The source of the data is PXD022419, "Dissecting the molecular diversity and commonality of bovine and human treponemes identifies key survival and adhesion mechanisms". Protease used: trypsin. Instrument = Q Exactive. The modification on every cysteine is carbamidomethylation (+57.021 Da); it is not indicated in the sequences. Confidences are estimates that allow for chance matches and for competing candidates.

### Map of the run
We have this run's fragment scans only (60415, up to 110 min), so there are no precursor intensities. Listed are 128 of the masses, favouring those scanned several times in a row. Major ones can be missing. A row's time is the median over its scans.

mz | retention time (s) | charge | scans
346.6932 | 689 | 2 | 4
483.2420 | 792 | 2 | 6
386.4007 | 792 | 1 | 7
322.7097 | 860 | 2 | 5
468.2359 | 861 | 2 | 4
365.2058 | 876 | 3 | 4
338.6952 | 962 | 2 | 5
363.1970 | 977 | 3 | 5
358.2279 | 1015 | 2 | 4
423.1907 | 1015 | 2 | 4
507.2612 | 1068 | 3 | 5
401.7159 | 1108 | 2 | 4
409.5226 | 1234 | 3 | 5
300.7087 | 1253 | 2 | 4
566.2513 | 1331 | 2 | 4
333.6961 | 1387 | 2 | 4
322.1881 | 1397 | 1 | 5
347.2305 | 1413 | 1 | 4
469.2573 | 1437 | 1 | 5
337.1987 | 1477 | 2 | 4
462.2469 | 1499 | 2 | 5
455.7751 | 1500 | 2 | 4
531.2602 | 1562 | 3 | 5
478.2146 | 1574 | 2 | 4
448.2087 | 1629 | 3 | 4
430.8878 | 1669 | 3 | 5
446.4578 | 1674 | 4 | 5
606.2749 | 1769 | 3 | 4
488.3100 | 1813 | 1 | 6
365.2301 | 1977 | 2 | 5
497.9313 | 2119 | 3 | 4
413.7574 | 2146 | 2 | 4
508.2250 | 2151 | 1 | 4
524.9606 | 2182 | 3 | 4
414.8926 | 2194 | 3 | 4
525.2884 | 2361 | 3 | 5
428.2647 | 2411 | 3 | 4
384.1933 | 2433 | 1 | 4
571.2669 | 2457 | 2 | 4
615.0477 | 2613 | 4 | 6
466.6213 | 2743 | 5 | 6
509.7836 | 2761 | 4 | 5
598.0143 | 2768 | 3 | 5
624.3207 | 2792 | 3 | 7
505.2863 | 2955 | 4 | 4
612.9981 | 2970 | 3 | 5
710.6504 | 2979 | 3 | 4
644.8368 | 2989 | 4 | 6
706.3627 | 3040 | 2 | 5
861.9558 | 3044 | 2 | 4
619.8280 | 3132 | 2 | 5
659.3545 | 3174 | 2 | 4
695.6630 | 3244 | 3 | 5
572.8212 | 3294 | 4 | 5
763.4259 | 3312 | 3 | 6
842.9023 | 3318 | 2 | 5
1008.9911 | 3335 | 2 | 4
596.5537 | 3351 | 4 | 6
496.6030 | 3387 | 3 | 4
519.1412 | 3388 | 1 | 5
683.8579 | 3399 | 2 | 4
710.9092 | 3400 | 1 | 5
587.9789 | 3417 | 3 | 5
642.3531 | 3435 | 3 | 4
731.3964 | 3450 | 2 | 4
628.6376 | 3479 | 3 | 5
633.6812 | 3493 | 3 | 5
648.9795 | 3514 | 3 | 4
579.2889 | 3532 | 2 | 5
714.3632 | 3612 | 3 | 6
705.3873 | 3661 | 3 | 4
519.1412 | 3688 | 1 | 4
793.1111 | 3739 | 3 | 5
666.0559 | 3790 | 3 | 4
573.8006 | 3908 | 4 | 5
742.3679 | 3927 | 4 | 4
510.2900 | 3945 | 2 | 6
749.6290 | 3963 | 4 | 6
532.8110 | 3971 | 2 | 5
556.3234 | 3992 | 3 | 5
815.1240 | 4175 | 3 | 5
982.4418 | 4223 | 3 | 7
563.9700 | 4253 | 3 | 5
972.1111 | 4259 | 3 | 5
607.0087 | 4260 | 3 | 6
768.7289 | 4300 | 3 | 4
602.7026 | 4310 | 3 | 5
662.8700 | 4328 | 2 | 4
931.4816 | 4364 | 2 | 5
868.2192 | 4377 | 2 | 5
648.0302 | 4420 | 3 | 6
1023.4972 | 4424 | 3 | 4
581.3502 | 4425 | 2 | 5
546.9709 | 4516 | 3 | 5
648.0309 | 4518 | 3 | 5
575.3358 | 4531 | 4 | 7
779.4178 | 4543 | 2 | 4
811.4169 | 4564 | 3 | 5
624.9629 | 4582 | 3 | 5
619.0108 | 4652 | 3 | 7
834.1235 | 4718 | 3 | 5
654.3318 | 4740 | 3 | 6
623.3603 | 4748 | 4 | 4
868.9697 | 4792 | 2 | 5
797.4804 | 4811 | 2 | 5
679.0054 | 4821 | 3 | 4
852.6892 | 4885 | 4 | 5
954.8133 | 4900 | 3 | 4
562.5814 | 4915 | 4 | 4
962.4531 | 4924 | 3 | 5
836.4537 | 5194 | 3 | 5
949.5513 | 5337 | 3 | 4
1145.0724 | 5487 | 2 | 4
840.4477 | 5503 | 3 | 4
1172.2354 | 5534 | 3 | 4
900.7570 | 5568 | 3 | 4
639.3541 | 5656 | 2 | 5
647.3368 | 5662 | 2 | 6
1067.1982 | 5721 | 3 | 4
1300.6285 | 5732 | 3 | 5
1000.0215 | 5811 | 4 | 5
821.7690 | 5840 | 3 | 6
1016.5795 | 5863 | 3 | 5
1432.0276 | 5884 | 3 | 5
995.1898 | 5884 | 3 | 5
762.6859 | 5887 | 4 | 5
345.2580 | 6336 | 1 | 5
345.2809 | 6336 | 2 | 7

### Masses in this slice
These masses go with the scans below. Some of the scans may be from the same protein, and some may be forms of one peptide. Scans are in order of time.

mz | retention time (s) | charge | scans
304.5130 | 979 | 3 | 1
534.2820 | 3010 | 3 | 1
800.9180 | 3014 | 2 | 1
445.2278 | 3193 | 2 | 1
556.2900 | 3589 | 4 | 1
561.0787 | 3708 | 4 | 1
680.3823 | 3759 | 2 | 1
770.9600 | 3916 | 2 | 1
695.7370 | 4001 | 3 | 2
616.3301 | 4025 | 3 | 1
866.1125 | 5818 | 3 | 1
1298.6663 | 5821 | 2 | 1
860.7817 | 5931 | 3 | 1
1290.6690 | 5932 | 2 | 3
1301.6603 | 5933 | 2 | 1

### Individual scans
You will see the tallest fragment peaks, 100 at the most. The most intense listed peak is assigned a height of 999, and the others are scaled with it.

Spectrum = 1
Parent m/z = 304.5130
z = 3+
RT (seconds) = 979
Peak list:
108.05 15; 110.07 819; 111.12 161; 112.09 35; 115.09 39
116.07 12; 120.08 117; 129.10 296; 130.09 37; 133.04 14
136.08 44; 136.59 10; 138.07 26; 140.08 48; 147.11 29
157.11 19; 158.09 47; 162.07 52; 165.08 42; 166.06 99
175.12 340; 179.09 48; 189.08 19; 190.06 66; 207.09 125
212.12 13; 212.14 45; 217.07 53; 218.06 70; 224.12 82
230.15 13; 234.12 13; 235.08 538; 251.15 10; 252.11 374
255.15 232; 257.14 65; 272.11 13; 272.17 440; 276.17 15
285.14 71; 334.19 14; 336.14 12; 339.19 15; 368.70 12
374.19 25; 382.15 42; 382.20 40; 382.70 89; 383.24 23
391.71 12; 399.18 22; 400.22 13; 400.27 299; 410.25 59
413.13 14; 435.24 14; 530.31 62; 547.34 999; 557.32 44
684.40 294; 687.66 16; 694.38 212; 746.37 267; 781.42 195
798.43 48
Match: INHFKPR
Probability correct: 99%
Source protein: MinD/ParA family protein (FUT82_06140, A0A0B7GVC9, Treponema phagedenis)
Annotated peaks:
  175.12 y1 +R
  272.17 y2 +P
  136.59 y2^2
  400.27 y3 +K
  547.34 y4 +F
  684.40 y5 +H
  798.43 y6 +N
  157.11 y1-H2O
  158.09 y1-NH3
  255.15 y2-NH3
  383.24 y3-NH3
  530.31 y4-NH3
  334.19 y5-NH3^2
  781.42 y6-NH3
  224.12 int(NH-CO)
  252.11 int(NH)
  257.14 int(HF-CO)
  276.17 int(FK)
  285.14 int(HF)
  399.18 int(NHF)
  110.07 imm H
  112.09 imm R-NH3
  120.08 imm F

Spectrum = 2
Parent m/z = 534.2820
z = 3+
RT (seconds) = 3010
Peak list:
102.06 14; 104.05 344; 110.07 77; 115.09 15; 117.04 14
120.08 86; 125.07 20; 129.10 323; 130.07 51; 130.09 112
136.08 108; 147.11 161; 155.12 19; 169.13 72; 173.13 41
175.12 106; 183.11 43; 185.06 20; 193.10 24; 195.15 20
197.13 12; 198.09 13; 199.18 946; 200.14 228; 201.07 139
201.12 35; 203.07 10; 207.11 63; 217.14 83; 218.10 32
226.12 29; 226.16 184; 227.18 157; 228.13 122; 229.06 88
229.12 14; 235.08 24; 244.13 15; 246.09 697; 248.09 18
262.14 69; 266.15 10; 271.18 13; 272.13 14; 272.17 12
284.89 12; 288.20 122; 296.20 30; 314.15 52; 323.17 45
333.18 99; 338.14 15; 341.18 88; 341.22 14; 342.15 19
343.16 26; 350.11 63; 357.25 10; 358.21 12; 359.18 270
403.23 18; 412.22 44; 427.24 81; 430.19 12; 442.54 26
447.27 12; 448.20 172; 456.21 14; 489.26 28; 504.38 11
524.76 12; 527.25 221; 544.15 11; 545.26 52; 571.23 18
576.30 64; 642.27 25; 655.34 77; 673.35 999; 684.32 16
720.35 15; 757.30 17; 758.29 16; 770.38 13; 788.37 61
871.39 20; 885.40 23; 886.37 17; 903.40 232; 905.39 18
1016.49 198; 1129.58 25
Match: LIMNLIDDPKDADK
Probability correct: 99%
Source protein: MinD/ParA family protein (FUT82_06140, A0A0B7GVC9, Treponema phagedenis)
Annotated peaks:
  147.11 y1 +K
  262.14 y2 +D
  333.18 y3 +A
  448.20 y4 +D
  576.30 y5 +K
  673.35 y6 +P
  903.40 y8 +DD
  1016.49 y9 +I
  1129.58 y10 +L
  227.18 b2 +LI
  129.10 y1-H2O
  130.09 y1-NH3
  244.13 y2-H2O
  430.19 y4-H2O
  655.34 y6-H2O
  885.40 y8-H2O
  886.37 y8-NH3
  199.18 a2
  200.14 int(NL-CO)
  201.12 int(ID-CO)
  218.10 int(MN-CO)
  226.16 int(PK)
  228.13 int(NL)
  229.12 int(ID)
  246.09 int(MN)
  341.18 int(DPK)
  341.22 int(NLI)
  359.18 int(IMN)
  412.22 int(PKDA)
  456.21 int(DDPK)
  527.25 int(PKDAD)
  104.05 imm M

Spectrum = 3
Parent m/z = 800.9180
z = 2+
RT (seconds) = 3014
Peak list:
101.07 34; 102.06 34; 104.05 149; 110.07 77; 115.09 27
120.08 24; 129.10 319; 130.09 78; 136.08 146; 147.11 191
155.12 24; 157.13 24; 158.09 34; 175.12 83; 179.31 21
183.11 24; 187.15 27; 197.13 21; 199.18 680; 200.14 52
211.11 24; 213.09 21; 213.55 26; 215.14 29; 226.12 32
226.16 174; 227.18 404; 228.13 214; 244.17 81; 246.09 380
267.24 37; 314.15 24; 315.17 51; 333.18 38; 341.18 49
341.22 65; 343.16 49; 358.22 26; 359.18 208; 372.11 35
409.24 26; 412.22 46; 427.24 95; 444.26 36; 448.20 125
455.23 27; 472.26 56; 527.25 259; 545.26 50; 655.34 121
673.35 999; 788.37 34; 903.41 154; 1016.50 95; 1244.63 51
The same neutral mass as scan 2, at another charge and at about the same time. Recurring here: that scan's b2, y1, y3, y4, y6, y8 and y9.
Match: LIMNLIDDPKDADK
Probability correct: 99%
Source protein: MinD/ParA family protein (FUT82_06140, A0A0B7GVC9, Treponema phagedenis)
Annotated peaks:
  147.11 y1 +K
  333.18 y3 +AD
  448.20 y4 +D
  673.35 y6 +PK
  788.37 y7 +D
  903.41 y8 +D
  1016.50 y9 +I
  227.18 b2 +LI
  358.22 b3 +M
  472.26 b4 +N
  129.10 y1-H2O
  130.09 y1-NH3
  315.17 y3-H2O
  655.34 y6-H2O
  455.23 b4-NH3
  199.18 a2
  444.26 a4
  200.14 int(NL-CO)
  213.09 int(DP)
  226.16 int(PK)
  228.13 int(NL)
  246.09 int(MN)
  341.18 int(DPK)
  341.22 int(NLI)
  359.18 int(IMN)
  412.22 int(PKDA)
  104.05 imm M

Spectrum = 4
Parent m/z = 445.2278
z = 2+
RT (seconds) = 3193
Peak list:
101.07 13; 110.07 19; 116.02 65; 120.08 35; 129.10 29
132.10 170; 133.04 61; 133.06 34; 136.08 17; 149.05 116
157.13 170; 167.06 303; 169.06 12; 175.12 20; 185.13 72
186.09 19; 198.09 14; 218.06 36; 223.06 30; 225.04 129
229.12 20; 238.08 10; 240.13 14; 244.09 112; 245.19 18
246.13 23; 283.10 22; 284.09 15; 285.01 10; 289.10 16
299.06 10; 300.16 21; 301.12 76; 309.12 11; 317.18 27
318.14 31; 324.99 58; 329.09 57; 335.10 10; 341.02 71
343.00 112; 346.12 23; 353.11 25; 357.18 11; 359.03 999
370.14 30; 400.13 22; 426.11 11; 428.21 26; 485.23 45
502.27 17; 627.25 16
Match: ALDQGCIL
Probability correct: 99%
Source protein: MinD/ParA family protein (FUT82_06140, A0A0B7GVC9, Treponema phagedenis)
Annotated peaks:
  132.10 y1 +L
  245.19 y2 +I
  185.13 b2 +AL
  300.16 b3 +D
  428.21 b4 +Q
  485.23 b5 +G
  627.25 b6-H2O
  157.13 a2
  101.07 imm Q
  133.04 imm C(cam)

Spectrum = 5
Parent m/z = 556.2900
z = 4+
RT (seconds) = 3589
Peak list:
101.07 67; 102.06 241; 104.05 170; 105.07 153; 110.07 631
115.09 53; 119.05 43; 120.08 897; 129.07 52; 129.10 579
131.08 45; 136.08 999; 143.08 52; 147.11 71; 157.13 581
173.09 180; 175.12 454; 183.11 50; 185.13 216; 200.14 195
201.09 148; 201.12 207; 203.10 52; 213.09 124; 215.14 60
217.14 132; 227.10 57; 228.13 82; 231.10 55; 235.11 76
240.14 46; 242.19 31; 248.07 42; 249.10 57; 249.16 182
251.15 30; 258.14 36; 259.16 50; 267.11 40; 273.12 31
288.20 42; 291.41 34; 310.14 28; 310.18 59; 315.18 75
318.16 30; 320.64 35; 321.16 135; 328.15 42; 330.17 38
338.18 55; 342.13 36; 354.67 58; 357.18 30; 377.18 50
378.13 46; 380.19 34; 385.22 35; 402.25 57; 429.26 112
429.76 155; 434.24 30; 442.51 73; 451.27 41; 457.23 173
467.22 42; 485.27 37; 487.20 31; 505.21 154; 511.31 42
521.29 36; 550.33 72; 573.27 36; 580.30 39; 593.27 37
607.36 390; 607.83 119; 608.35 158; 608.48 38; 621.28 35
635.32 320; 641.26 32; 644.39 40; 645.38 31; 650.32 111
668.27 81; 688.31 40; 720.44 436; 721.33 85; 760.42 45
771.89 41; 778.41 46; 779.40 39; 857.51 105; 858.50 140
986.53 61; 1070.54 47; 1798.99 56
Match: SCKEYLNIDLEHLGVIYR
Probability correct: 99%
Source protein: MinD/ParA family protein (FUT82_06140, A0A0B7GVC9, Treponema phagedenis)
Annotated peaks:
  175.12 y1 +R
  338.18 y2 +Y
  451.27 y3 +I
  550.33 y4 +V
  607.36 y5 +G
  720.44 y6 +L
  857.51 y7 +H
  429.26 y7^2
  986.53 y8 +E
  607.83 y10^2 +DL
  248.07 b2 +SC
  505.21 b4 +KE
  668.27 b5 +Y
  321.16 y2-NH3
  434.24 y3-NH3
  487.20 b4-H2O
  380.19 int(LEH)
  102.06 imm E
  110.07 imm H
  136.08 imm Y

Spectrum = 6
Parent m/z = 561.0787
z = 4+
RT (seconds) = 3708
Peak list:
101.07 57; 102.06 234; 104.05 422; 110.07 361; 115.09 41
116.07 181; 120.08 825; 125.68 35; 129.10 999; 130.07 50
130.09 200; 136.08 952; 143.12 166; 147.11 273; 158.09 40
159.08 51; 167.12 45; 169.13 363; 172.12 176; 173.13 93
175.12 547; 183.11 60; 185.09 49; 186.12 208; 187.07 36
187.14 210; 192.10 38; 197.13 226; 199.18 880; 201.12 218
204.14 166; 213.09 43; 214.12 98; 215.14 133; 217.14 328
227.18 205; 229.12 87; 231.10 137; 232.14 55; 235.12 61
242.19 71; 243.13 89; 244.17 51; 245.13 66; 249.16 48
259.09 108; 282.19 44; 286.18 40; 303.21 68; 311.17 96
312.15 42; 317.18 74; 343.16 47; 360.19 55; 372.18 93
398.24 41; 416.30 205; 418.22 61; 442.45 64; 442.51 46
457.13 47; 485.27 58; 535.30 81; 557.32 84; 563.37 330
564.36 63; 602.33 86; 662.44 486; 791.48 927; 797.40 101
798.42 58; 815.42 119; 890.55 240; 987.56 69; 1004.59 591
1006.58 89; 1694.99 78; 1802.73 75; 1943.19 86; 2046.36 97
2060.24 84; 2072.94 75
Match: IIEELKTVDPVNVEVFLKR
Probability correct: 99%
Source protein: MinD/ParA family protein (FUT82_06140, A0A0B7GVC9, Treponema phagedenis)
Annotated peaks:
  175.12 y1 +R
  303.21 y2 +K
  416.30 y3 +L
  563.37 y4 +F
  282.19 y4^2
  662.44 y5 +V
  791.48 y6 +E
  890.55 y7 +V
  1004.59 y8 +N
  227.18 b2 +II
  485.27 b4 +EE
  158.09 y1-NH3
  286.18 y2-NH3
  987.56 y8-NH3
  199.18 a2
  311.17 int(PVN)
  312.15 int(VDP)
  343.16 int(NVE)
  372.18 int(IEE)
  102.06 imm E
  120.08 imm F

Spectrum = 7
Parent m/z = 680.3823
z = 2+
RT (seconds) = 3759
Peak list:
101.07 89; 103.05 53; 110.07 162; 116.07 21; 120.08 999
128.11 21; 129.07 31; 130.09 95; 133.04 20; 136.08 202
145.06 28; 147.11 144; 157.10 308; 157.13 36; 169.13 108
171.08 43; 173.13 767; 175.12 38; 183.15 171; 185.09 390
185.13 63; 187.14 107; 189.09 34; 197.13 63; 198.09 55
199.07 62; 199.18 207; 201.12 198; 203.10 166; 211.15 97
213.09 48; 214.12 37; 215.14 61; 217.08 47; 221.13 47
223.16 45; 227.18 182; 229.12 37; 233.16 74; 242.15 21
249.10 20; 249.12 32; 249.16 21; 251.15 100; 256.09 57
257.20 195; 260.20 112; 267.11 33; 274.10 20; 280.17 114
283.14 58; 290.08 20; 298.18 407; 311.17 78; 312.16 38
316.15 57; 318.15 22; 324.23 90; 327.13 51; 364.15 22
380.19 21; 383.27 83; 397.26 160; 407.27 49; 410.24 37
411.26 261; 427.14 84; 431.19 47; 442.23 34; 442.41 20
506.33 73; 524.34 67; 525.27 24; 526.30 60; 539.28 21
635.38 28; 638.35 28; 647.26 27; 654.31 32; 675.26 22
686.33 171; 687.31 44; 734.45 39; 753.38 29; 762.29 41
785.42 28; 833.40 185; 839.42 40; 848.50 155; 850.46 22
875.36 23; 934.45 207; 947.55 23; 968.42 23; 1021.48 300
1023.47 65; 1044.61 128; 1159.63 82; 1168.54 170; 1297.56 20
Match: TVDPVNVEVFLK
Probability correct: 99%
Source protein: MinD/ParA family protein (FUT82_06140, A0A0B7GVC9, Treponema phagedenis)
Annotated peaks:
  147.11 y1 +K
  260.20 y2 +L
  407.27 y3 +F
  506.33 y4 +V
  635.38 y5 +E
  734.45 y6 +V
  848.50 y7 +N
  947.55 y8 +V
  1044.61 y9 +P
  1159.63 y10 +D
  201.12 b2 +TV
  316.15 b3 +D
  130.09 y1-NH3
  173.13 a2
  311.17 int(PVN)
  312.16 int(VDP)
  410.24 int(PVNV)
  442.23 int(VNVE)
  539.28 int(PVNVE)
  638.35 int(PVNVEV)
  120.08 imm F
Probably mixed in: SPILIAGSEFSTFCEHLK [z=3] - b2 185.09, b3 298.18, y3 397.26, b4 411.26, b5 524.34, y4 526.30, y5 686.33, y6 833.40, y7 934.45, y8 1021.48

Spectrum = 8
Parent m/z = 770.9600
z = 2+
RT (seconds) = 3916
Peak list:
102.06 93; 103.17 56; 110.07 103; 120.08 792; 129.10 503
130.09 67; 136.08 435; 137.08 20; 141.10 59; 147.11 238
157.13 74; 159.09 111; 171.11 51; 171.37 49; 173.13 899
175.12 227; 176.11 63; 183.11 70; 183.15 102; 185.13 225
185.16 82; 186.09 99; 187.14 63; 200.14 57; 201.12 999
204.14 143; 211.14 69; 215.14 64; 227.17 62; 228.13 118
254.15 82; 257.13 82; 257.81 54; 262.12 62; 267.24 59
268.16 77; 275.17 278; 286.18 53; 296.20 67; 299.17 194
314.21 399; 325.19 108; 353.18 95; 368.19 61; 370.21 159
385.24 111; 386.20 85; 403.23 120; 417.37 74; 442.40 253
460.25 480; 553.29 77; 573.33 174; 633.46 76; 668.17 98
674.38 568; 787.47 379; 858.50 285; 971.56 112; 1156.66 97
Match: SLLAANLAITLGQAGK
Probability correct: 99%
Source protein: MinD/ParA family protein (FUT82_06140, A0A0B7GVC9, Treponema phagedenis)
Annotated peaks:
  147.11 y1 +K
  204.14 y2 +G
  275.17 y3 +A
  403.23 y4 +Q
  460.25 y5 +G
  573.33 y6 +L
  674.38 y7 +T
  787.47 y8 +I
  858.50 y9 +A
  1156.66 y12 +ANL
  201.12 b2 +SL
  314.21 b3 +L
  385.24 b4 +A
  129.10 y1-H2O
  130.09 y1-NH3
  386.20 y4-NH3
  183.11 b2-H2O
  296.20 b3-H2O
  553.29 b6-NH3
  173.13 a2
  157.13 int(LA-CO)
  171.11 int(LG)
  185.13 int(LA)
  186.09 int(AN)
  187.14 int(IT-CO)
  200.14 int(NL-CO)
  215.14 int(IT)
  227.17 int(LL)
  228.13 int(NL)
  257.13 int(AAN)
  268.16 int(AIT-H2O)
  286.18 int(AIT)
  299.17 int(ANL)
  370.21 int(LAAN)

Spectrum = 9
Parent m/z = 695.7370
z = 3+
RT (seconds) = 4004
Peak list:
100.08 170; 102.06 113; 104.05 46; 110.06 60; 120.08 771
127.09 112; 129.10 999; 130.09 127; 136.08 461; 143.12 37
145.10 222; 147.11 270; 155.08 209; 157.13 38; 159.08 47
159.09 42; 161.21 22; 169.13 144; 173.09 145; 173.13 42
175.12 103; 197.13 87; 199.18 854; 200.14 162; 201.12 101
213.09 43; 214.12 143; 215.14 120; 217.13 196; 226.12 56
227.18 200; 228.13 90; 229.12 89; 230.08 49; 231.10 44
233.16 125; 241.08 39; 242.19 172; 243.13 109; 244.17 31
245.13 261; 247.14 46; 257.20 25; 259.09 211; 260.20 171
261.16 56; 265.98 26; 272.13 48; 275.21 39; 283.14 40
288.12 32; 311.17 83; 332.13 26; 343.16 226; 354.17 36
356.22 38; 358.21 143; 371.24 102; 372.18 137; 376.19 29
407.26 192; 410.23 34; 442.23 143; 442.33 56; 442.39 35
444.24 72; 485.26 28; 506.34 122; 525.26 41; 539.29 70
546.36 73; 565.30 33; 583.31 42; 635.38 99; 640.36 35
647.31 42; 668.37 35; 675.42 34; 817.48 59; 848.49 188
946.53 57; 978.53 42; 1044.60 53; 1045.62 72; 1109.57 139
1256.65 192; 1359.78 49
Compared with scan 6, the neutral mass is about 156.10 Da lighter. Shared peaks include that scan's b2 and b4. Shifted by that mass: scan 6's y2 to 147.11 (y1 here), y3 to 260.20 (y2 here), y5 to 506.34 (y4 here), y6 to 635.38 (y5 here), y8 to 848.49 (y7 here).
Match: IIEELKTVDPVNVEVFLK
Probability correct: 99%
Source protein: MinD/ParA family protein (FUT82_06140, A0A0B7GVC9, Treponema phagedenis)
Annotated peaks:
  147.11 y1 +K
  260.20 y2 +L
  407.26 y3 +F
  506.34 y4 +V
  635.38 y5 +E
  848.49 y7 +NV
  1044.60 y9 +PV
  227.18 b2 +II
  356.22 b3 +E
  485.26 b4 +E
  129.10 y1-H2O
  130.09 y1-NH3
  242.19 y2-H2O
  199.18 a2
  311.17 int(PVN)
  343.16 int(NVE)
  354.17 int(IEE-H2O)
  372.18 int(IEE)
  376.19 int(EVF)
  442.23 int(VNVE)
  444.24 int(KTVD)
  102.06 imm E
  120.08 imm F

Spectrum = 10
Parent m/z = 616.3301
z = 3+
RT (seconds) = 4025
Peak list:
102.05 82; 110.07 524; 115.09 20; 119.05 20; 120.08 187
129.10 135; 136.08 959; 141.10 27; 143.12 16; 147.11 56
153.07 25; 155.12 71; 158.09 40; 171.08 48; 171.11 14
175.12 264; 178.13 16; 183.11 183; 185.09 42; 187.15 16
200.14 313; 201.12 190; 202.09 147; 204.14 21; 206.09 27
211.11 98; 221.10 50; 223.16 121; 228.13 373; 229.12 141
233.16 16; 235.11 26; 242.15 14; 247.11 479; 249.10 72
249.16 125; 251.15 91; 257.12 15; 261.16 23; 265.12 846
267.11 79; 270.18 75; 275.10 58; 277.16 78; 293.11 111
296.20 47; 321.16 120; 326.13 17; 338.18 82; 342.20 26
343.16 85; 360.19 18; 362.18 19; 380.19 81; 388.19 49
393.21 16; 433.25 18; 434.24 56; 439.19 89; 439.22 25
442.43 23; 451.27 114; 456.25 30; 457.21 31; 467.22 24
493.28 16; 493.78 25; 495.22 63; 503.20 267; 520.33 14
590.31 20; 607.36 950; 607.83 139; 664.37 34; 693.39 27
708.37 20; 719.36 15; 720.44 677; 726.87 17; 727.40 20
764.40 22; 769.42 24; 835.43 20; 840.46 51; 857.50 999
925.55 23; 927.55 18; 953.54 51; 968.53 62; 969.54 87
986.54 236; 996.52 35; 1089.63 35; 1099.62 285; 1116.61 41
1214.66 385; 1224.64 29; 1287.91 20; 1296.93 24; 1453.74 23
Against scan 5, the neutral mass is about 375.16 Da lighter. Shared peaks include that scan's y1, y2, y3, y5, y6, y7, y8 and y10^2. Moved by the same mass: scan 5's b5 to 293.11 (b2 here).
Match: EYLNIDLEHLGVIYR
Probability correct: 99%
Source protein: MinD/ParA family protein (FUT82_06140, A0A0B7GVC9, Treponema phagedenis)
Annotated peaks:
  175.12 y1 +R
  338.18 y2 +Y
  451.27 y3 +I
  607.36 y5 +GV
  720.44 y6 +L
  857.50 y7 +H
  986.54 y8 +E
  493.78 y8^2
  1099.62 y9 +L
  1214.66 y10 +D
  607.83 y10^2
  664.37 y11^2 +I
  293.11 b2 +EY
  158.09 y1-NH3
  321.16 y2-NH3
  434.24 y3-NH3
  968.53 y8-H2O
  769.42 y13-NH3^2
  275.10 b2-H2O
  388.19 b3-H2O
  102.05 a1
  265.12 a2
  143.12 int(LG-CO)
  171.11 int(LG)
  200.14 int(LN-CO)
  201.12 int(ID-CO)
  223.16 int(HL-CO)
  228.13 int(LN)
  229.12 int(ID)
  249.10 int(EH-H2O)
  249.16 int(YL-CO)
  251.15 int(HL)
  267.11 int(EH)
  270.18 int(LGV)
  277.16 int(YL)
  342.20 int(IDL)
  343.16 int(NID)
  362.18 int(LEH-H2O)
  380.19 int(LEH)
  433.25 int(GVIY)
  493.28 int(LEHL)
  495.22 int(DLEH)
  110.07 imm H
  136.08 imm Y

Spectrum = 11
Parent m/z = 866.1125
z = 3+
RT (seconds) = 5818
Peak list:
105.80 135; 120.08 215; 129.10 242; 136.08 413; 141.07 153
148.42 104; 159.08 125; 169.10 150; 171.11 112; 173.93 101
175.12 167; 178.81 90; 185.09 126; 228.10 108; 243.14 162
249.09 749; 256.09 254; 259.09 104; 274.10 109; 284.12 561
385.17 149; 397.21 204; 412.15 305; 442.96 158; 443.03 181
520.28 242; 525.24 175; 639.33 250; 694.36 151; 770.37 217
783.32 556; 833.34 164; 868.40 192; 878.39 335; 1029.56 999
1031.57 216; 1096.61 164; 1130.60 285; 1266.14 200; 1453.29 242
Match: M(+15.99)TYLEELLGTDALTPADLIEMIK
Probability correct: 90%
Source protein: MinD/ParA family protein (FUT82_06140, A0A0B7GVC9, Treponema phagedenis)
Annotated peaks:
  520.28 y4
  1029.56 y9
  1130.60 y10 +T
  249.09 b2 +M(+15.99)T
  412.15 b3 +Y
  525.24 b4 +L
  783.32 b6 +EE
  129.10 y1-H2O
  185.09 b2-CH4SO
  878.39 b7-H2O
  141.07 int(GT-H2O)
  159.08 int(GT)
  169.10 int(PA)
  171.11 int(LG)
  243.14 int(LE)
  256.09 int(GTD-H2O)
  259.09 int(EE)
  274.10 int(GTD)
  284.12 int(PAD)
  397.21 int(PADL)
  639.33 int(PADLIE)
  136.08 imm Y

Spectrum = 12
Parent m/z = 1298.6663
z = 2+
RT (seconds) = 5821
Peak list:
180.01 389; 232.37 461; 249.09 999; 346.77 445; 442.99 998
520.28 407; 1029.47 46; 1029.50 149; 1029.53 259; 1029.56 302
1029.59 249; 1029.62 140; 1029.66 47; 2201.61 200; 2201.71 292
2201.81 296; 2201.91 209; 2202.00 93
Same neutral mass as scan 11, in a different charge state and at about the same time. Recurring here: scan 11's b2, y4 and y9.
Match: M(+15.99)TYLEELLGTDALTPADLIEMIK
Probability correct: 60%
Source protein: MinD/ParA family protein (FUT82_06140, A0A0B7GVC9, Treponema phagedenis), if the peptide is right
Annotated peaks:
  520.28 y4
  1029.56 y9
  249.09 b2 +M(+15.99)T

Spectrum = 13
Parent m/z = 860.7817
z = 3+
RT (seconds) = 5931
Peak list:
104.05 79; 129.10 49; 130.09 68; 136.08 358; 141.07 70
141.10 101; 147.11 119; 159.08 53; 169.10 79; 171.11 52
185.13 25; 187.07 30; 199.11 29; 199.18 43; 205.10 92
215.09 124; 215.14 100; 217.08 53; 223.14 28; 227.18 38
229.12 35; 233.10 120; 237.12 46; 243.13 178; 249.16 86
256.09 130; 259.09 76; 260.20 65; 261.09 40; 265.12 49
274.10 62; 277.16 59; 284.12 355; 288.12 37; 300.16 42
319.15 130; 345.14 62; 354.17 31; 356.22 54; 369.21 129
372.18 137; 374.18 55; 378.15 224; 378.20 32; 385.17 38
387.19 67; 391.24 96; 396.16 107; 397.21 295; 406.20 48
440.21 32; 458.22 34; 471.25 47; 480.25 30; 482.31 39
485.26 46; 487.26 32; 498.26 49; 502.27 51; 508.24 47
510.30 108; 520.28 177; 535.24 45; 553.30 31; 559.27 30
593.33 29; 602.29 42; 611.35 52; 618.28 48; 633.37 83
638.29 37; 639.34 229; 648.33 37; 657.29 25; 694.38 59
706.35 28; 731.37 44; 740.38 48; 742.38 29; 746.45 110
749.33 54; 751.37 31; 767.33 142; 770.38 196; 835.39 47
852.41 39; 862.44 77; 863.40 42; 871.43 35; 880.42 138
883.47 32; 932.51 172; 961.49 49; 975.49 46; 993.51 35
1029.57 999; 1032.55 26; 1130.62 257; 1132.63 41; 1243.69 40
Relative to scan 11, the neutral mass is about 15.99 Da lighter. The peaks in common include that scan's y4, y9 and y10. Shifted by that mass: that scan's b2 to 233.10, b3 to 396.16, b6 to 767.33.
Match: MTYLEELLGTDALTPADLIEMIK
Probability correct: 99%
Source protein: MinD/ParA family protein (FUT82_06140, A0A0B7GVC9, Treponema phagedenis)
Annotated peaks:
  147.11 y1 +K
  260.20 y2 +I
  391.24 y3 +M
  520.28 y4 +E
  633.37 y5 +I
  746.45 y6 +L
  932.51 y8 +AD
  1029.57 y9 +P
  1130.62 y10 +T
  1243.69 y11 +L
  233.10 b2 +MT
  396.16 b3 +Y
  638.29 b5 +LE
  767.33 b6 +E
  880.42 b7 +L
  993.51 b8 +L
  129.10 y1-H2O
  130.09 y1-NH3
  502.27 y4-H2O
  215.09 b2-H2O
  378.15 b3-H2O
  975.49 b8-H2O
  205.10 a2
  852.41 a7
  141.07 int(GT-H2O)
  141.10 int(PA-CO)
  159.08 int(GT)
  169.10 int(PA)
  171.11 int(LG)
  185.13 int(AL)
  187.07 int(DA)
  199.11 int(TP)
  199.18 int(LL-CO)
  215.14 int(LT)
  217.08 int(TD)
  227.18 int(LL)
  229.12 int(DL)
  237.12 int(TY-CO)
  243.13 int(LE)
  249.16 int(YL-CO)
  256.09 int(GTD-H2O)
  259.09 int(EE)
  261.09 int(EM)
  265.12 int(TY)
  274.10 int(GTD)
  277.16 int(YL)
  284.12 int(PAD)
  288.12 int(TDA)
  300.16 int(DAL)
  345.14 int(GTDA)
  354.17 int(LEE-H2O)
  356.22 int(ELL)
  372.18 int(LEE)
  374.18 int(IEM)
  378.20 int(TYL)
  385.17 int(TPAD)
  387.19 int(LGTD)
  397.21 int(PADL)
  406.20 int(YLE)
  471.25 int(DLIE)
  485.26 int(LEEL)
  487.26 int(LIEM)
  535.24 int(YLEE)
  639.34 int(PADLIE)
  104.05 imm M
  136.08 imm Y

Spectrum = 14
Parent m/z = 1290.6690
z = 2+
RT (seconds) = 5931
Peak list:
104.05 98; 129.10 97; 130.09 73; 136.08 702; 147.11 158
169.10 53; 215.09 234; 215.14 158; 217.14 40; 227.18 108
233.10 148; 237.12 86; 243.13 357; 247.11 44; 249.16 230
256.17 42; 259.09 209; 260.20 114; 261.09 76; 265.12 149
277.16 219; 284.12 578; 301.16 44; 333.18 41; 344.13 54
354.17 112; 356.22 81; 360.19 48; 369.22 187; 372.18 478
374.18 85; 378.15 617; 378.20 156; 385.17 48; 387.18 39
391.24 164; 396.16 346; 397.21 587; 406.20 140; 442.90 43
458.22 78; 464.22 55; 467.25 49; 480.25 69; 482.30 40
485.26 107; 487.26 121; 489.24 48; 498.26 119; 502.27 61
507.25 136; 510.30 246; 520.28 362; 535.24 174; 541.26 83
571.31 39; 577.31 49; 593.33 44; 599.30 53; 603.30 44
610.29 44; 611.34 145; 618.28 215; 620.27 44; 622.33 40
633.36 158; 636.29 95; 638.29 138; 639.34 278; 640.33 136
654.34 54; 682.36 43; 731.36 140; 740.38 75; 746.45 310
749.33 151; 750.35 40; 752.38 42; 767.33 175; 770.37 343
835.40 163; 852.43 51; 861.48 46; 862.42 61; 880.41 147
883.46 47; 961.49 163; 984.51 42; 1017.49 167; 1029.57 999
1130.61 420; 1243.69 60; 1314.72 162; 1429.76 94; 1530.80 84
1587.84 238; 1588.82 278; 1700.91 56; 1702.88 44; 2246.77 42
Same neutral mass as scan 13, in a different charge state and at about the same time. Shared peaks include that scan's y2, y3, y4, y5, y6, y9, y10 and y11.
Match: MTYLEELLGTDALTPADLIEMIK
Probability correct: 99%
Source protein: MinD/ParA family protein (FUT82_06140, A0A0B7GVC9, Treponema phagedenis)
Annotated peaks:
  147.11 y1 +K
  260.20 y2 +I
  391.24 y3 +M
  520.28 y4 +E
  633.36 y5 +I
  746.45 y6 +L
  861.48 y7 +D
  1029.57 y9 +PA
  1130.61 y10 +T
  1243.69 y11 +L
  1314.72 y12 +A
  1429.76 y13 +D
  1530.80 y14 +T
  1587.84 y15 +G
  1700.91 y16 +L
  233.10 b2 +MT
  396.16 b3 +Y
  638.29 b5 +LE
  767.33 b6 +E
  880.41 b7 +L
  129.10 y1-H2O
  130.09 y1-NH3
  502.27 y4-H2O
  215.09 b2-H2O
  378.15 b3-H2O
  620.27 b5-H2O
  862.42 b7-H2O
  610.29 a5
  169.10 int(PA)
  215.14 int(LT)
  227.18 int(LL)
  237.12 int(TY-CO)
  243.13 int(LE)
  247.11 int(TY-H2O)
  249.16 int(YL-CO)
  259.09 int(EE)
  261.09 int(EM)
  265.12 int(TY)
  277.16 int(YL)
  284.12 int(PAD)
  354.17 int(LEE-H2O)
  356.22 int(ELL)
  360.19 int(TYL-H2O)
  372.18 int(LEE)
  374.18 int(IEM)
  378.20 int(TYL)
  385.17 int(TPAD)
  387.18 int(LGTD)
  397.21 int(PADL)
  406.20 int(YLE)
  485.26 int(LEEL)
  487.26 int(LIEM)
  507.25 int(TYLE)
  535.24 int(YLEE)
  104.05 imm M
  136.08 imm Y

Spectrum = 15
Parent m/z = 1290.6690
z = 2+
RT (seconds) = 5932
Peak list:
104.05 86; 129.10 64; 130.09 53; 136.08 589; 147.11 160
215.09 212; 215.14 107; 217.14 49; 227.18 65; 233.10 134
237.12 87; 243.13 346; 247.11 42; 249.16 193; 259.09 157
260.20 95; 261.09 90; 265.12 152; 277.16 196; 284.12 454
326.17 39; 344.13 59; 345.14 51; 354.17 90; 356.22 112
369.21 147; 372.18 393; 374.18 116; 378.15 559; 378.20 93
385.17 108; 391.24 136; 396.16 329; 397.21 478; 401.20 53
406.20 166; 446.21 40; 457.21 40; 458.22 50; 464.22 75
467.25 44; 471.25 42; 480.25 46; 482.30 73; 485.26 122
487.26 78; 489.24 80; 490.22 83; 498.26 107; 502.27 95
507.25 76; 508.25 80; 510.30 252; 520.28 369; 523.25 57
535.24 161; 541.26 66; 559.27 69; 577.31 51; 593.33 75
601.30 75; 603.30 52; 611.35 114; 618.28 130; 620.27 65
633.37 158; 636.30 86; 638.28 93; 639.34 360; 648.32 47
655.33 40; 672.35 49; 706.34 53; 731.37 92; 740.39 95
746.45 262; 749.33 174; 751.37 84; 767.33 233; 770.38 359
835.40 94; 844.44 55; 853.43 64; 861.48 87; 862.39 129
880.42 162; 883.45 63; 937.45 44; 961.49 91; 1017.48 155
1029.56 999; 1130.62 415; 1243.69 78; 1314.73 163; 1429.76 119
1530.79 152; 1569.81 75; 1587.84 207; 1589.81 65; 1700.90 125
The same precursor as scan 14 and at about the same time. Shared peaks include that scan's y9, y10, y11, y12, y13, y14, y15 and y16.
Match: MTYLEELLGTDALTPADLIEMIK
Probability correct: 99%
Source protein: MinD/ParA family protein (FUT82_06140, A0A0B7GVC9, Treponema phagedenis)
Annotated peaks:
  147.11 y1 +K
  260.20 y2 +I
  391.24 y3 +M
  520.28 y4 +E
  633.37 y5 +I
  746.45 y6 +L
  861.48 y7 +D
  1029.56 y9 +PA
  1130.62 y10 +T
  1243.69 y11 +L
  1314.73 y12 +A
  1429.76 y13 +D
  1530.79 y14 +T
  1587.84 y15 +G
  1700.90 y16 +L
  233.10 b2 +MT
  396.16 b3 +Y
  638.28 b5 +LE
  767.33 b6 +E
  880.42 b7 +L
  129.10 y1-H2O
  130.09 y1-NH3
  502.27 y4-H2O
  844.44 y7-NH3
  1569.81 y15-H2O
  215.09 b2-H2O
  378.15 b3-H2O
  620.27 b5-H2O
  749.33 b6-H2O
  862.39 b7-H2O
  215.14 int(LT)
  227.18 int(LL)
  237.12 int(TY-CO)
  243.13 int(LE)
  247.11 int(TY-H2O)
  249.16 int(YL-CO)
  259.09 int(EE)
  261.09 int(EM)
  265.12 int(TY)
  277.16 int(YL)
  284.12 int(PAD)
  345.14 int(GTDA)
  354.17 int(LEE-H2O)
  356.22 int(ELL)
  372.18 int(LEE)
  374.18 int(IEM)
  378.20 int(TYL)
  385.17 int(TPAD)
  397.21 int(PADL)
  401.20 int(TDAL)
  406.20 int(YLE)
  471.25 int(DLIE)
  485.26 int(LEEL)
  487.26 int(LIEM)
  535.24 int(YLEE)
  104.05 imm M
  136.08 imm Y

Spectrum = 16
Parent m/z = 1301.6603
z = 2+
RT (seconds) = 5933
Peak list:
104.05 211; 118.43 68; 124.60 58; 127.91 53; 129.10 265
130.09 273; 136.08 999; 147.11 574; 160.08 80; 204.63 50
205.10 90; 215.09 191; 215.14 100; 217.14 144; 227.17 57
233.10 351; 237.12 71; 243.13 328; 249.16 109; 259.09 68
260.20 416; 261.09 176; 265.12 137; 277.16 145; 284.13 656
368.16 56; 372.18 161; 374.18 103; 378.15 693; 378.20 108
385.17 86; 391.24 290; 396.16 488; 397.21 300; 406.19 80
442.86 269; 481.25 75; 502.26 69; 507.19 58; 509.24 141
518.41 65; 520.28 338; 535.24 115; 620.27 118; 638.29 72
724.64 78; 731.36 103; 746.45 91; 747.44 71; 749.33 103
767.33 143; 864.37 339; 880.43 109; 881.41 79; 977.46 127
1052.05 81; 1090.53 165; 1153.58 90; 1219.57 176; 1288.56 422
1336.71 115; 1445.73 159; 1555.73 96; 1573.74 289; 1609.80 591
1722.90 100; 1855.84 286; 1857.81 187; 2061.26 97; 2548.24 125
Compared with scan 14, this peptide measures about 21.98 Da heavier. Shared peaks include that scan's b5, b6, b7, y1, y2, y3, y4 and y6. Shifted by that mass: scan 14's y15 to 1609.80, y16 to 1722.90.
Match: MTYLEELLGTDALTPADLIEMIK with a sodium ion in place of a proton (+21.982 Da) (unlocalised)
Probability correct: 90%
Source protein: MinD/ParA family protein (FUT82_06140, A0A0B7GVC9, Treponema phagedenis)
Annotated peaks:
  147.11 y1 +K
  260.20 y2 +I
  391.24 y3 +M
  520.28 y4 +E
  746.45 y6 +LI
  1609.80 y15
  1722.90 y16 +L
  233.10 b2 +MT
  396.16 b3 +Y
  509.24 b4 +L
  638.29 b5 +E
  767.33 b6 +E
  880.43 b7 +L
  1288.56 b11
  1573.74 b14 +ALT
  129.10 y1-H2O
  130.09 y1-NH3
  502.26 y4-H2O
  215.09 b2-H2O
  378.15 b3-H2O
  620.27 b5-H2O
  749.33 b6-H2O
  1555.73 b14-H2O
  205.10 a2
  368.16 a3
  215.14 int(LT)
  227.17 int(LL)
  237.12 int(TY-CO)
  243.13 int(LE)
  249.16 int(YL-CO)
  259.09 int(EE)
  261.09 int(EM)
  265.12 int(TY)
  277.16 int(YL)
  284.13 int(PAD)
  372.18 int(LEE)
  374.18 int(IEM)
  378.20 int(TYL)
  385.17 int(TPAD)
  397.21 int(PADL)
  406.19 int(YLE)
  535.24 int(YLEE)
  104.05 imm M
  136.08 imm Y

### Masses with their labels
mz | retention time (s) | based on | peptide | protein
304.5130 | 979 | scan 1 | INHFKPR | MinD/ParA family protein (A0A0B7GVC9)
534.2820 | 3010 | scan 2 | LIMNLIDDPKDADK | MinD/ParA family protein (A0A0B7GVC9)
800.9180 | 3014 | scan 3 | LIMNLIDDPKDADK | MinD/ParA family protein (A0A0B7GVC9)
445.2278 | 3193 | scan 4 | ALDQGCIL | MinD/ParA family protein (A0A0B7GVC9)
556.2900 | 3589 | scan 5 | SCKEYLNIDLEHLGVIYR | MinD/ParA family protein (A0A0B7GVC9)
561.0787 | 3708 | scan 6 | IIEELKTVDPVNVEVFLKR | MinD/ParA family protein (A0A0B7GVC9)
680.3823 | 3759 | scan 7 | TVDPVNVEVFLK | MinD/ParA family protein (A0A0B7GVC9)
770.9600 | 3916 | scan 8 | SLLAANLAITLGQAGK | MinD/ParA family protein (A0A0B7GVC9)
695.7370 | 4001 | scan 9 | IIEELKTVDPVNVEVFLK | MinD/ParA family protein (A0A0B7GVC9)
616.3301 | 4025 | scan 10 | EYLNIDLEHLGVIYR | MinD/ParA family protein (A0A0B7GVC9)
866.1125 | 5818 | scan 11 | M(+15.99)TYLEELLGTDALTPADLIEMIK | MinD/ParA family protein (A0A0B7GVC9)
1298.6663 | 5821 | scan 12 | M(+15.99)TYLEELLGTDALTPADLIEMIK (uncertain) | MinD/ParA family protein (A0A0B7GVC9), if the peptide is right
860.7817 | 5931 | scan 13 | MTYLEELLGTDALTPADLIEMIK | MinD/ParA family protein (A0A0B7GVC9)
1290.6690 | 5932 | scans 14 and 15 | MTYLEELLGTDALTPADLIEMIK | MinD/ParA family protein (A0A0B7GVC9)
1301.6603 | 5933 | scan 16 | MTYLEELLGTDALTPADLIEMIK and a sodium ion in place of a proton (+21.982 Da), position not fixed by the fragments | MinD/ParA family protein (A0A0B7GVC9)

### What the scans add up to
- Scans 1, 2, 3, 4, 5, 6, 7, 8, 9, 10, 11, 13, 14, 15 and 16: 10 peptides of MinD/ParA family protein (FUT82_06140, A0A0B7GVC9, Treponema phagedenis). These scans cover residues 16-31, 195-234, 241-258, 329-351 and 374-381 of its 381 residues. Scan 12 may belong here too.